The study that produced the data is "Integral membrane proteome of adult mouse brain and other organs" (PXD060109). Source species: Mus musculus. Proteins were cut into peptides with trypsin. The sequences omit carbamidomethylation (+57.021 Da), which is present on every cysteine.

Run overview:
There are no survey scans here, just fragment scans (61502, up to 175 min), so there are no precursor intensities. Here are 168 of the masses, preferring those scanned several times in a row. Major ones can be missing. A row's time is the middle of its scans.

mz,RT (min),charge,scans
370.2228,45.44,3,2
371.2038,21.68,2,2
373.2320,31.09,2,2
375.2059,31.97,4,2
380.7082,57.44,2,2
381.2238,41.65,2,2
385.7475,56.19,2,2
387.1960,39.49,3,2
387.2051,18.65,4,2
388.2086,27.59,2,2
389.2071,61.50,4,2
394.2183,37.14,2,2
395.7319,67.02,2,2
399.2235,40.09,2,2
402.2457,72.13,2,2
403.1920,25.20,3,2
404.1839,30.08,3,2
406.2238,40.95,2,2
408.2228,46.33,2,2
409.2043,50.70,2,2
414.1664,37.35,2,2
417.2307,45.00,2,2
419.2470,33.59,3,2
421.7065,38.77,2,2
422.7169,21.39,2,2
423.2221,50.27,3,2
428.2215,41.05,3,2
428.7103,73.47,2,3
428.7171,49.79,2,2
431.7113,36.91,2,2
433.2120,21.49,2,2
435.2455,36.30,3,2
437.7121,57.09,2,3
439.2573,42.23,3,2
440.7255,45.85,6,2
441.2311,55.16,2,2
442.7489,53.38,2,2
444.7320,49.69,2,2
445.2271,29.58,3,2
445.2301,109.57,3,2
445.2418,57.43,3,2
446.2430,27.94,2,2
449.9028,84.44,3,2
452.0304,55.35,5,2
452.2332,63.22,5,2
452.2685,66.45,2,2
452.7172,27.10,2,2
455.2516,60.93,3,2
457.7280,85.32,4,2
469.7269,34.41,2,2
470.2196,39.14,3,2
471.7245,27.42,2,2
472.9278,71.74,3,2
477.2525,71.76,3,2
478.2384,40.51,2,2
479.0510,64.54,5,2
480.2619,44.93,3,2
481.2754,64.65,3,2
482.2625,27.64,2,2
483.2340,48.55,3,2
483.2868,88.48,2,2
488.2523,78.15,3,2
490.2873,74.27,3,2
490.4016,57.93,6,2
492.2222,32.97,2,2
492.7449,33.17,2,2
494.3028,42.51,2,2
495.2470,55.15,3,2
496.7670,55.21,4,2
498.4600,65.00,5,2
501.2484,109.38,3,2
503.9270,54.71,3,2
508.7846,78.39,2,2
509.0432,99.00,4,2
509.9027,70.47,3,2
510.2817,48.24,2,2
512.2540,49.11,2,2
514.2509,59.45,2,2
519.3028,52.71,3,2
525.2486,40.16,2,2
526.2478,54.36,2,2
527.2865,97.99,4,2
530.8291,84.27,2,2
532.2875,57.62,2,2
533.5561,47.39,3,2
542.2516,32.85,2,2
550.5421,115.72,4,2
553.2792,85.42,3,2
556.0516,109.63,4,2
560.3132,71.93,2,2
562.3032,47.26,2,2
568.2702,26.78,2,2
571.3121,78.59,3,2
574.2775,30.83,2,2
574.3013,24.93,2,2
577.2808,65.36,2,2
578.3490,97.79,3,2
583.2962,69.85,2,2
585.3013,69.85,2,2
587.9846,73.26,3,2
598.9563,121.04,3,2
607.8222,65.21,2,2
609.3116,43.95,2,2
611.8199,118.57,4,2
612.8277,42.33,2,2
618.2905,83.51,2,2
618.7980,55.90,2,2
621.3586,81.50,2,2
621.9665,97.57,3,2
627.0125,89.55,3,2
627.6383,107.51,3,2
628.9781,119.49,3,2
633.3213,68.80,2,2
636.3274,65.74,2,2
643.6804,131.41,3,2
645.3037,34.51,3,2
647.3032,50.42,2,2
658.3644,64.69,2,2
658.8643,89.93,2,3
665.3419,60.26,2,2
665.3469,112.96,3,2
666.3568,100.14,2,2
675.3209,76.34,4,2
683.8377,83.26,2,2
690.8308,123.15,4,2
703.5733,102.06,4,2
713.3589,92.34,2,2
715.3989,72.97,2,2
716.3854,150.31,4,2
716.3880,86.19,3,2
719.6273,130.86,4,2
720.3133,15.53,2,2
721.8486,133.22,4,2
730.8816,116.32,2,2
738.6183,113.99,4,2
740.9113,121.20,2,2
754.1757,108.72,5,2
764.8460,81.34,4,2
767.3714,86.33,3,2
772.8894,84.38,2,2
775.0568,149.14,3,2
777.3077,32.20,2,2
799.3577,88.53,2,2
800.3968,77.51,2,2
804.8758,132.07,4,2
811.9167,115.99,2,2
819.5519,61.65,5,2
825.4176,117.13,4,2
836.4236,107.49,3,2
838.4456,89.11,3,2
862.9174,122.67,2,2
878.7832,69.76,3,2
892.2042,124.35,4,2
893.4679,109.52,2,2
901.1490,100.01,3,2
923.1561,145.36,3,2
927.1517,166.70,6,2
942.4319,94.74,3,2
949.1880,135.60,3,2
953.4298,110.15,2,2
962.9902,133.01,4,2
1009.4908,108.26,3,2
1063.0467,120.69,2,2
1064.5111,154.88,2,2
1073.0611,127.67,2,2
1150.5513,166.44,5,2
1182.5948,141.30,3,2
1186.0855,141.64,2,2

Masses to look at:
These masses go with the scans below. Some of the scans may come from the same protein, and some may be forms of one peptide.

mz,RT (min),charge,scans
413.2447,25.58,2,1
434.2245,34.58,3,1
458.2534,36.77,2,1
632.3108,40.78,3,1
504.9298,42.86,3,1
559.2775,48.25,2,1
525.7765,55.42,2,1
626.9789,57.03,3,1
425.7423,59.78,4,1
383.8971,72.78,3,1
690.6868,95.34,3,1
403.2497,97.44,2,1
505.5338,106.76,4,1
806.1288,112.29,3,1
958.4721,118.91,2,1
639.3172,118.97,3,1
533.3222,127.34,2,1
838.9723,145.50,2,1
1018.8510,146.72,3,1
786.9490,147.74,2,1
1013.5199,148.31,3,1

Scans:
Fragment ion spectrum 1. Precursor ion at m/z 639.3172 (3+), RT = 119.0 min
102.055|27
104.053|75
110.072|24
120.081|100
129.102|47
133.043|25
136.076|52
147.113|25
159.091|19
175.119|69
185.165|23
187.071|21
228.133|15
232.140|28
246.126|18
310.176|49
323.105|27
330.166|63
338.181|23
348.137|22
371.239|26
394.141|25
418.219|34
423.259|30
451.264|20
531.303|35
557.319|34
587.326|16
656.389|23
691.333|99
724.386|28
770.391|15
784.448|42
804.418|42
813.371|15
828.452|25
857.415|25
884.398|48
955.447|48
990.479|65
Top hit: LVNQDADGIGEICLWGR (prob. 99%)
Annotated peaks: E immonium (102.055), C(cam) immonium (133.043), W immonium (159.091), y1 (175.119), a2 (185.165), GIG internal (228.133), y2 (232.140), b3-NH3 (310.176), y3 (418.219), y4 (531.303), y5 (691.333), y6 (804.418), b8 (813.371), y8 (990.479)

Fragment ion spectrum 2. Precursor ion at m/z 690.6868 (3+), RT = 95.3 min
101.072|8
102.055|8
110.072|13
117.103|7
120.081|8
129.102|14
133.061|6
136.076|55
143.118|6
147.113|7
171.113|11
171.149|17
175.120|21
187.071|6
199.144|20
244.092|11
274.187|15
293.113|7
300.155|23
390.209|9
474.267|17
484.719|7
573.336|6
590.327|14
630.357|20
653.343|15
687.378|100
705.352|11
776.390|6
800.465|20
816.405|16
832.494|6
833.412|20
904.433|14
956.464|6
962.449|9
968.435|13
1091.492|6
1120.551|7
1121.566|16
Top hit: VVLGDSVDGGGADQLGGVAEVR (prob. 90%)
Annotated peaks: Q immonium (101.072), E immonium (102.055), LG-CO internal (143.118), LG internal (171.113), a2 (171.149), y1 (175.120), AD internal (187.071), b2 (199.144), DQ internal (244.092), y2 (274.187), VAE internal (300.155), y4 (474.267), y5 (573.336), y6 (630.357), y7 (687.378), y8 (800.465), b11 (956.464)
Probable second peptide in the scan: HSFPALYYEEGADSLSQR [z=3] - y3 (390.209), y5 (590.327), b6 (653.343), y6 (705.352), y7 (776.390), b7 (816.405), y8 (833.412), y9 (962.449), y10 (1091.492)

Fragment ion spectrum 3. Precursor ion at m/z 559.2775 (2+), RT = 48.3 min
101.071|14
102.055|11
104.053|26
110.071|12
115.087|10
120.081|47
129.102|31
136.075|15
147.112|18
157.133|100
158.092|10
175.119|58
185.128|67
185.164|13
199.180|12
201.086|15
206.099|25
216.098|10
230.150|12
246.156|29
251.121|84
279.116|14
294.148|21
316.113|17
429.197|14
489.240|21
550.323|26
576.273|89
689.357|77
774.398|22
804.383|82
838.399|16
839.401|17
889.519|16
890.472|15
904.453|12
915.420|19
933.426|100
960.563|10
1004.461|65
Top hit: LAEDLSNEAR (prob. 99%)
Annotated peaks: E immonium (102.055), a2 (157.133), y1-NH3 (158.092), y1 (175.119), b2 (185.128), AE internal (201.086), y2 (246.156), AED internal (316.113), b4 (429.197), y4 (489.240), y5 (576.273), y6 (689.357), y7 (804.383), y8-H2O (915.420), y8 (933.426), y9 (1004.461)

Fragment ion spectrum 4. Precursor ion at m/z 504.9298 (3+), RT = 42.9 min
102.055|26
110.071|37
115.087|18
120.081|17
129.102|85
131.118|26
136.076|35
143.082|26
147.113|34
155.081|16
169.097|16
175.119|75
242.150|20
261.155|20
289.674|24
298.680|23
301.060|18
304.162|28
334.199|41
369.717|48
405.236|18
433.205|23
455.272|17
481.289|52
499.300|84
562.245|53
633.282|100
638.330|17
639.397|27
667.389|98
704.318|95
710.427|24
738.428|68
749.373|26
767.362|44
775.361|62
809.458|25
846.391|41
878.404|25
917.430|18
Top hit: RAVATPAAAAAEEER (prob. 99%)
Annotated peaks: E immonium (102.055), AA-CO internal (115.087), AA internal (143.082), PA internal (169.097), y1 (175.119), AVA internal (242.150), b6-H2O^2 (289.674), b6^2 (298.680), y2 (304.162), b7^2 (334.199), b8^2 (369.717), b9^2 (405.236), y3 (433.205), b5-H2O (481.289), b5 (499.300), y4 (562.245), y5 (633.282), a7 (639.397), b7 (667.389), y6 (704.318), a8 (710.427), b8 (738.428), y7 (775.361), b9 (809.458), y8 (846.391), y9 (917.430)

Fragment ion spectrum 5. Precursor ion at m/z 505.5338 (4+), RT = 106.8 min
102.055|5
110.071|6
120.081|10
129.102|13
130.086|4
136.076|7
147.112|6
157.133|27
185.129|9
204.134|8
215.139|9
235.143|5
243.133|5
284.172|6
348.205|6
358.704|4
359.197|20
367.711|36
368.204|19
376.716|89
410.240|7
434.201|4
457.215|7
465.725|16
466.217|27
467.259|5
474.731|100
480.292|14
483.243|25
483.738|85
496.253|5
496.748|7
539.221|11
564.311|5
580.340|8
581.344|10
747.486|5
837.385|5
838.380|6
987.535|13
Top hit: AIELLEKLQESGEVPVHK (prob. 60%); else something else (prob. 40%)
Annotated peaks: E immonium (102.055), H immonium (110.071), y1-H2O (129.102), y1-NH3 (130.086), y1 (147.112), a2 (157.133), b2 (185.129), y2 (284.172), y4 (480.292)

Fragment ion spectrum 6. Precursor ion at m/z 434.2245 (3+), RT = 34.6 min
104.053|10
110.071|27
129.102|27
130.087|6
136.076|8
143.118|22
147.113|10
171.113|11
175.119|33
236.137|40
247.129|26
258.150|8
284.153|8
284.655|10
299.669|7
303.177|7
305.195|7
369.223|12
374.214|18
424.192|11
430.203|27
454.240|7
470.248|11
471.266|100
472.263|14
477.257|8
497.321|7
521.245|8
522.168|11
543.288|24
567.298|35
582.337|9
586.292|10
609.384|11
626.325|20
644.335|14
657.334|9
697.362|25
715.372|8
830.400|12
Top hit: TRGDLTADPAQR (prob. 99%)
Annotated peaks: y1 (175.119), y4^2 (236.137), y2 (303.177), y3 (374.214), b4 (430.203), y4-NH3 (454.240), y4 (471.266), b5 (543.288), y5 (586.292), b6-H2O (626.325), b6 (644.335), y6 (657.334), b7-H2O (697.362), b7 (715.372), b8 (830.400)

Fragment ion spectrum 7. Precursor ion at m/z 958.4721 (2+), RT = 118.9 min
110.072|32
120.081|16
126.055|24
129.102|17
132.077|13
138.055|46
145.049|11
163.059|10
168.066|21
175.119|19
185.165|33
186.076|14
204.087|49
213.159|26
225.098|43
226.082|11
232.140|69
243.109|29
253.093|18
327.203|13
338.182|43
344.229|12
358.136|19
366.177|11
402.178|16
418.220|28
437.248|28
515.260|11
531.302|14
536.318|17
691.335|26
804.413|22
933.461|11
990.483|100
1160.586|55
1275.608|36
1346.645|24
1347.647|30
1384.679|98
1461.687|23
Same neutral mass as scan 1, in a different charge state and at about the same time. The peaks in common include scan 1's y1, y2, y3, y4, y5, y6 and y8.
Top hit: LVNQDADGIGEICLWGR (prob. 99%)
Annotated peaks: y1 (175.119), a2 (185.165), b2 (213.159), y2 (232.140), NQ internal (243.109), b3 (327.203), NQD internal (358.136), y3 (418.220), b4-H2O (437.248), y4 (531.302), y5 (691.335), y6 (804.413), y7 (933.461), y8 (990.483), y10 (1160.586), y11 (1275.608), y12 (1346.645), y12 isotope (1347.647), y13 (1461.687)

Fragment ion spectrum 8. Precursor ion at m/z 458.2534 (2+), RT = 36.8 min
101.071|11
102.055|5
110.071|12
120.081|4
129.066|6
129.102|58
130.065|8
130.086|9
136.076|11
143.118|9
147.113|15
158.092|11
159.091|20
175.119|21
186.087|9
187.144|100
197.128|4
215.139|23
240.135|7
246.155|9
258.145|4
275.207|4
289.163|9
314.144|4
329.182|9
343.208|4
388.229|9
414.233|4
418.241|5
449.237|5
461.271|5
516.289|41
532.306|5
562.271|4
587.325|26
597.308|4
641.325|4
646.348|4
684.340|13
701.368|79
Top hit: TLNAGAVGGR (prob. 99%)
Annotated peaks: AG-CO internal (101.071), AG internal (129.066), y1-NH3 (158.092), y1 (175.119), NA internal (186.087), a2 (187.144), b2-H2O (197.128), b2 (215.139), y3 (289.163), NAGA internal (314.144), b3 (329.182), y4 (388.229), y6 (516.289), y7 (587.325), y8-NH3 (684.340), y8 (701.368)
Probable second peptide in the scan: KGDLQWNAGEKK [z=3] - y1 (147.113), y2 (275.207), b4 (414.233), y4 (461.271), y5 (532.306), y6 (646.348)

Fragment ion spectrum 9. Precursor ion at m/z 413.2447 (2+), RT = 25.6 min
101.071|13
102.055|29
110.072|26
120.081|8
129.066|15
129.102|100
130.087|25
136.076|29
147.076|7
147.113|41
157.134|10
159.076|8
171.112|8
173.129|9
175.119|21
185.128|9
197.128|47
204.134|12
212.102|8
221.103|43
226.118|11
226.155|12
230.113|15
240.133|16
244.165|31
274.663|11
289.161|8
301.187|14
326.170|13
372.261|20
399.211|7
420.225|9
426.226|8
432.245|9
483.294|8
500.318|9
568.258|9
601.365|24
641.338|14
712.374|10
Top hit: (pyro)-QITQKPK (prob. 99%)
Annotated peaks: Q immonium (101.071), y1-H2O (129.102), y1-NH3 (130.087), y1 (147.113), a2 (197.128), y2-H2O (226.155), y2 (244.165), y5^2 (301.187), b3 (326.170), y3 (372.261), y4-NH3 (483.294), y4 (500.318), y5 (601.365)

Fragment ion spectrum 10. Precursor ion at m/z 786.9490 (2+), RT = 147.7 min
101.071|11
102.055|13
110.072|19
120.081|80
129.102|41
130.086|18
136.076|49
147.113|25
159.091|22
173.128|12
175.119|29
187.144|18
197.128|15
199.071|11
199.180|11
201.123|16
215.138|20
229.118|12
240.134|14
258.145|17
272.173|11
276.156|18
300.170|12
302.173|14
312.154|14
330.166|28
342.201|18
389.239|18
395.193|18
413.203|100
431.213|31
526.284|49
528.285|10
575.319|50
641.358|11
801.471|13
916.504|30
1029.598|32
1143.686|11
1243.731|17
Top hit: (fo)-TSLTLLDLIWLEK (prob. 80%); else TS(fo)LTLLDLIWLEK (prob. 5%); else something else (prob. 15%)
The peaks do not settle the modification site.
Annotated peaks, assuming the first: a1 (102.055), y1-H2O (129.102), y1-NH3 (130.086), y1 (147.113), W immonium (159.091), SL-CO internal (173.128), LT-CO internal (187.144), LT-H2O internal (197.128), b2-H2O (199.071), SL internal (201.123), LT internal (215.138), LD internal (229.118), y2-H2O (258.145), y2 (276.156), IW internal (300.170), a3 (302.173), b3-H2O (312.154), b3 (330.166), LLD internal (342.201), y3 (389.239), b4-H2O (413.203), b4 (431.213), b5-H2O (526.284), DLIW internal (528.285), y4 (575.319), y8 (1029.598), y10 (1243.731)

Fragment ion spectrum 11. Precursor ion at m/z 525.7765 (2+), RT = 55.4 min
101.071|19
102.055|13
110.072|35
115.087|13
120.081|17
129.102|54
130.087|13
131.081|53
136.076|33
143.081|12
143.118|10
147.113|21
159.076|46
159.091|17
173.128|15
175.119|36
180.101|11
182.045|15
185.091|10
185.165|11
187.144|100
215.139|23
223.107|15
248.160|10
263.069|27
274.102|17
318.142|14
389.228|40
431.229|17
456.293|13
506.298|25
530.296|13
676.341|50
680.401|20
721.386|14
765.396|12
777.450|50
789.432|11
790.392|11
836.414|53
Top hit: SADPGYLVTK (prob. 99%)
Annotated peaks: y1-H2O (129.102), y1-NH3 (130.087), a2 (131.081), Y immonium (136.076), y1 (147.113), b2 (159.076), y2 (248.160), b3 (274.102), PGY internal (318.142), y7^2 (389.228), PGYL internal (431.229), PGYLV internal (530.296), y6 (680.401), y7 (777.450)

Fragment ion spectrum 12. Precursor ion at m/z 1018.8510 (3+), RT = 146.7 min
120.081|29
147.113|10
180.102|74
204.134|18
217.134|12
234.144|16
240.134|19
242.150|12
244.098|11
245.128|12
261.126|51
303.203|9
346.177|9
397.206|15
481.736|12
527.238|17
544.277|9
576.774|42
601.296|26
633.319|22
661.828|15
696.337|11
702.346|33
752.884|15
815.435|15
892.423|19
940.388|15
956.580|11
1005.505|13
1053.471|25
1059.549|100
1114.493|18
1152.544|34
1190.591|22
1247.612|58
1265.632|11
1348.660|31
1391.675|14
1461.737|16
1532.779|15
Top hit: IM(ox)PFTSSCLVIGSLALTGMPFLTGFYSK (prob. 99%)
Annotated peaks: F immonium (120.081), y1 (147.113), PF-CO internal (217.134), y2 (234.144), PF internal (245.128), b2 (261.126), PFT internal (346.177), y3 (397.206), y4 (544.277), y5 (601.296), y6 (702.346), y7 (815.435), b8 (940.388), b9 (1053.471), y9 (1059.549), b10 (1152.544), y10 (1190.591), y11 (1247.612), b11 (1265.632), y12 (1348.660), b13-H2O (1391.675), y13 (1461.737), y14 (1532.779)

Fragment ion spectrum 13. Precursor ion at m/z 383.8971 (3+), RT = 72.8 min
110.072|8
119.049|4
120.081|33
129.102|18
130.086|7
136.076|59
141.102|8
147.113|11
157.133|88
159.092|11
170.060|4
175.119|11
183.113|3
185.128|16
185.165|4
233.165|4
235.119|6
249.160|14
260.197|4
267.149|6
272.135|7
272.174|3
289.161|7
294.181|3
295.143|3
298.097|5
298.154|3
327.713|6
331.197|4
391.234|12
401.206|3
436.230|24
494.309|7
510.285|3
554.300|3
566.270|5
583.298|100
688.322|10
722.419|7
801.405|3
Top hit: IWKDLPHLK (prob. 90%)
Annotated peaks: H immonium (110.072), y1-H2O (129.102), y1-NH3 (130.086), y1 (147.113), W immonium (159.092), y2 (260.197), a2 (272.174), y4 (494.309), y8-NH3^2 (510.285), y6 (722.419)

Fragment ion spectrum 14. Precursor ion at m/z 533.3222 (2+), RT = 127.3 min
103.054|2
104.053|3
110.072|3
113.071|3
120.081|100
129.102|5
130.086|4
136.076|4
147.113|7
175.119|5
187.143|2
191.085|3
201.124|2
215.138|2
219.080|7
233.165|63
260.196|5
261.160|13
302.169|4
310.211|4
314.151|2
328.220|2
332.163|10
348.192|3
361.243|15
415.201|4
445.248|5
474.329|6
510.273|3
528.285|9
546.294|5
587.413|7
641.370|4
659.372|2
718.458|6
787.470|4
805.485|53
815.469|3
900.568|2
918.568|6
Top hit: FLSMLLTLK (prob. 99%)
Annotated peaks: M immonium (104.053), F immonium (120.081), y1-H2O (129.102), y1-NH3 (130.086), y1 (147.113), LT-CO internal (187.143), SM-CO internal (191.085), LS internal (201.124), LT internal (215.138), SM internal (219.080), a2 (233.165), y2 (260.196), b2 (261.160), LSM-H2O internal (314.151), LSM internal (332.163), b3 (348.192), y3 (361.243), LSML internal (445.248), y4 (474.329), y5 (587.413), y6 (718.458), y7-H2O (787.470), y7 (805.485), y8 (918.568)

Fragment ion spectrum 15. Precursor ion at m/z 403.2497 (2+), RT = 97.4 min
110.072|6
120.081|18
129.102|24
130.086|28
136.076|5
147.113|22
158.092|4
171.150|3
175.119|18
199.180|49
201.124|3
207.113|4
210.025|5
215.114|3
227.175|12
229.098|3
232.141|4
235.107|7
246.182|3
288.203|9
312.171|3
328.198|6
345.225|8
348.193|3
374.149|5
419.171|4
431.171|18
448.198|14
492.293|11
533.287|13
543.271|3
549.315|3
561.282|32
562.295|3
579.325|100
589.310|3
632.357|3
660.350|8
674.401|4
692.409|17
Top hit: LLSFLGR (prob. 99%)
Annotated peaks: F immonium (120.081), y1-NH3 (158.092), y1 (175.119), a2 (199.180), LS internal (201.124), SF-CO internal (207.113), y2-NH3 (215.114), b2 (227.175), y2 (232.141), SF internal (235.107), y3-NH3 (328.198), y3 (345.225), LSF internal (348.193), y4 (492.293), y5-NH3 (562.295), y5 (579.325), y6-H2O (674.401), y6 (692.409)

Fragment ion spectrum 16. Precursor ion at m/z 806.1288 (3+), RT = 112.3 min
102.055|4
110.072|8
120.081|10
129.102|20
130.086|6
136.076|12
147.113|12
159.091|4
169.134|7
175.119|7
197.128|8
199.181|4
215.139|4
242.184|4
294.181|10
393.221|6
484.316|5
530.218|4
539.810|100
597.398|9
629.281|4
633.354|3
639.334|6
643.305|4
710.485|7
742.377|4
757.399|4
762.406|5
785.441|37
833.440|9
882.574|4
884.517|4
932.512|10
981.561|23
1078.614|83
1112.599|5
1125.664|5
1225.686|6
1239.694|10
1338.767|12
Top hit: LKELIITAGGENVPPVPIEEAVK (prob. 99%)
Annotated peaks: E immonium (102.055), y1-H2O (129.102), y1-NH3 (130.086), y1 (147.113), VP-CO internal (169.134), VP internal (197.128), IT internal (215.139), b2 (242.184), VPP internal (294.181), y7^2 (393.221), b4 (484.316), y10^2 (539.810), b5 (597.398), PIEEAV internal (639.334), b6 (710.485), y7 (785.441), b8 (882.574), y8 (884.517), y9 (981.561), y10 (1078.614), b11 (1125.664), b12 (1239.694), b13 (1338.767)

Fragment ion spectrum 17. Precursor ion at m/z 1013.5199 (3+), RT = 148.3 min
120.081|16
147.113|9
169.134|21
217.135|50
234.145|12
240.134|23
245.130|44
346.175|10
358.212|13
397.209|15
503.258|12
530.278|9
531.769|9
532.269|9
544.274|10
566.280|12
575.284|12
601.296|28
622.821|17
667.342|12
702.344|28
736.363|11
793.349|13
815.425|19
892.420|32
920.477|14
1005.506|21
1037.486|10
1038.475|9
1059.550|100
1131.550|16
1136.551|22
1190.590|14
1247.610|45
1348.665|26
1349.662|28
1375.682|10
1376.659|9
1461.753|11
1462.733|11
Against scan 12, this peptide measures about 15.99 Da lighter. The peaks in common include that scan's y5, y6, y7, y9, y10, y11, y12 and y13. Moved by the same mass: that scan's b2 to 245.130, b9 to 1037.486, b10 to 1136.551.
Top hit: IMPFTSSCLVIGSLALTGMPFLTGFYSK (prob. 99%)
Annotated peaks: F immonium (120.081), y1 (147.113), a2 (217.135), y2 (234.145), b2 (245.130), PFT internal (346.175), PFL internal (358.212), y3 (397.209), y9^2 (530.278), y4 (544.274), y5 (601.296), y6 (702.344), y7 (815.425), b9 (1037.486), y9 (1059.550), b10 (1136.551), y10 (1190.590), y11 (1247.610), y12 (1348.665), y12 isotope (1349.662), b13-H2O (1375.682), y13 (1461.753)

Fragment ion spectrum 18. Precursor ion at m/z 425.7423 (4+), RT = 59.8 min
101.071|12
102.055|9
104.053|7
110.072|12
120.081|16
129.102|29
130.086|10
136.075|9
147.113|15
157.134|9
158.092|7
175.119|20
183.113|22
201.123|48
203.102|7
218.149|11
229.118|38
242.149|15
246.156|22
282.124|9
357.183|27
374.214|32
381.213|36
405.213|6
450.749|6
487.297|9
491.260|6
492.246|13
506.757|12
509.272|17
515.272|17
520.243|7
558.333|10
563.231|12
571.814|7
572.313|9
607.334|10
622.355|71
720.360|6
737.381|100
Top hit: KKTELYHELALQAR (prob. 99%)
Annotated peaks: Q immonium (101.071), E immonium (102.055), H immonium (110.072), b2^2 (129.102), Y immonium (136.075), y1-NH3 (158.092), y1 (175.119), y2 (246.156), y3 (374.214), b7^2 (450.749), b8-NH3^2 (506.757), b8^2 (515.272), y5 (558.333), b9^2 (571.814), b9^2 isotope (572.313), b10^2 (607.334)

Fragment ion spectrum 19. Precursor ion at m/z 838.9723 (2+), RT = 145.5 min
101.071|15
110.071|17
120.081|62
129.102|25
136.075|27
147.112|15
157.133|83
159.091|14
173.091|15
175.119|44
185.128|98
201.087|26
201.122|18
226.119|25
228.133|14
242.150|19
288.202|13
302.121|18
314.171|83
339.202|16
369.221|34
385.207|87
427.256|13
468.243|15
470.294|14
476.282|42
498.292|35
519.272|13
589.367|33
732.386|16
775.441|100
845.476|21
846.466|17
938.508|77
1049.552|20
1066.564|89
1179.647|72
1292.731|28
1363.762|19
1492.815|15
Top hit: AIEALLQYWISTLR (prob. 99%)
Annotated peaks: Q immonium (101.071), Y immonium (136.075), a2 (157.133), W immonium (159.091), EA-CO internal (173.091), y1 (175.119), b2 (185.128), EA internal (201.087), IS internal (201.122), LQ internal (242.150), y2 (288.202), b3 (314.171), b4 (385.207), IEAL internal (427.256), a5 (470.294), y4 (476.282), b5 (498.292), y5 (589.367), y6 (775.441), y7 (938.508), y8 (1066.564), y9 (1179.647), y10 (1292.731), y11 (1363.762), y12 (1492.815)

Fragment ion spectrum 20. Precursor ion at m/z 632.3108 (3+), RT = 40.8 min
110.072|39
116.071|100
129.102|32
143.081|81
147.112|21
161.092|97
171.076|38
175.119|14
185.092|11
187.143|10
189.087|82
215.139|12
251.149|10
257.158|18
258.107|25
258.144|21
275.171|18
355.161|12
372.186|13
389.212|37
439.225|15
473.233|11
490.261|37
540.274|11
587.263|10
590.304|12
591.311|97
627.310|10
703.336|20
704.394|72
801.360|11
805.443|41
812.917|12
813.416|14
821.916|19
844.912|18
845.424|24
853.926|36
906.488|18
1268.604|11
Top hit: STSTLHTNM(ox)TTLTTNQK (prob. 99%)
Annotated peaks: H immonium (110.072), y1-H2O (129.102), y1 (147.112), a2 (161.092), b2-H2O (171.076), TL-CO internal (187.143), b2 (189.087), TL internal (215.139), LH internal (251.149), y2-H2O (257.158), b3-H2O (258.107), y2-NH3 (258.144), y2 (275.171), y3-NH3 (372.186), y3 (389.212), y4-NH3 (473.233), y4 (490.261), b11-H2O^2 (587.263), y5 (591.311), b6 (627.310), b13^2 (703.336), y6 (704.394), y7 (805.443), y15-H2O^2 (844.912), y15^2 (853.926), y8 (906.488), y11 (1268.604)

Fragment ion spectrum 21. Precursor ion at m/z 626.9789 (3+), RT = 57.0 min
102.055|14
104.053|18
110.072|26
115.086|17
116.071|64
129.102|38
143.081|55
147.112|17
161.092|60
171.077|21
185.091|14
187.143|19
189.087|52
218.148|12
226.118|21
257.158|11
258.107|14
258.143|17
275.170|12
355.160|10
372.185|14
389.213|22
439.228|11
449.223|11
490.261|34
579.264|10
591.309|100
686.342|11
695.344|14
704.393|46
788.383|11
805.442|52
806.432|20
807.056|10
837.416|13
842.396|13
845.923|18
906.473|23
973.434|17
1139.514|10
Compared with scan 20, this peptide measures about 16.00 Da lighter. Shared peaks include scan 20's b2, y1, y2, y3, y4, y5, y6 and y7. Moved by the same mass, divided by the ion's charge: that scan's b13^2 to 695.344, y15^2 to 845.923.
Top hit: STSTLHTNMTTLTTNQK (prob. 99%)
Annotated peaks: M immonium (104.053), H immonium (110.072), y1-H2O (129.102), y1 (147.112), a2 (161.092), b2-H2O (171.077), b2 (189.087), y2-H2O (257.158), b3-H2O (258.107), y2-NH3 (258.143), y2 (275.170), y3-NH3 (372.185), y3 (389.213), STLH internal (439.228), y4 (490.261), b11-H2O^2 (579.264), y5 (591.309), b13^2 (695.344), y6 (704.393), y7 (805.442), y15-NH3^2 (837.416), b8 (842.396), y15^2 (845.923), b9 (973.434)

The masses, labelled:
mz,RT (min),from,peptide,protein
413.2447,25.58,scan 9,(pyro)-QITQKPK,Pgap1
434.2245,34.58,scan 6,TRGDLTADPAQR,Camlg
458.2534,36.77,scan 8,TLNAGAVGGR,Shisa6 (or a close relative)
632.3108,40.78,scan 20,STSTLHTNM(ox)TTLTTNQK,Mtnd5
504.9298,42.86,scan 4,RAVATPAAAAAEEER,Slc7a5
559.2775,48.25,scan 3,LAEDLSNEAR,Mrs2
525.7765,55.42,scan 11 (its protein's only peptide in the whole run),SADPGYLVTK,Pcdhga4 (rests on one peptide)
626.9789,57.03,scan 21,STSTLHTNMTTLTTNQK,Mtnd5
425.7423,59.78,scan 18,KKTELYHELALQAR,Mrs2
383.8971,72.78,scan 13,IWKDLPHLK,Acsbg1
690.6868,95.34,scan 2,VVLGDSVDGGGADQLGGVAEVR,Camlg
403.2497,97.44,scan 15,LLSFLGR,Mrs2
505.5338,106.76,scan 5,AIELLEKLQESGEVPVHK (uncertain),"Lin7a, if the peptide is right"
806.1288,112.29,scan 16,LKELIITAGGENVPPVPIEEAVK,Acsbg1
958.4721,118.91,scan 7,LVNQDADGIGEICLWGR,Acsbg1
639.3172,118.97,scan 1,LVNQDADGIGEICLWGR,Acsbg1
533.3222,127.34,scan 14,FLSMLLTLK,Acsbg1
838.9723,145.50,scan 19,AIEALLQYWISTLR,Mrs2
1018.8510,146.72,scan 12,IM(ox)PFTSSCLVIGSLALTGMPFLTGFYSK,Mtnd5
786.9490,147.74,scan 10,(fo)-TSLTLLDLIWLEK (site uncertain),Mtnd5
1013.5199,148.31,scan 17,IMPFTSSCLVIGSLALTGMPFLTGFYSK,Mtnd5

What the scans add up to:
- Scans 1, 7, 13, 14 and 16: 4 peptides of Long-chain-fatty-acid--CoA ligase ACSBG1 (Acsbg1, Q99PU5). These scans cover residues 219-227, 504-520, 563-585 and 603-611 of its 721 residues.
- Scans 2 and 6: 2 peptides of Guided entry of tail-anchored proteins factor CAMLG (Camlg, P49070). These scans cover residues 83-104 and 133-144 of its 294 residues.
- Scans 3, 15, 18 and 19: 4 peptides of Magnesium transporter MRS2 homolog, mitochondrial (Mrs2, Q5NCE8). These scans cover residues 94-107, 179-192, 293-302 and 383-389 of its 434 residues.
- Scans 10, 12, 17, 20 and 21: 3 peptides of NADH-ubiquinone oxidoreductase chain 5 (Mtnd5, P03921). These scans cover residues 365-392, 548-560 and 565-581 of its 607 residues.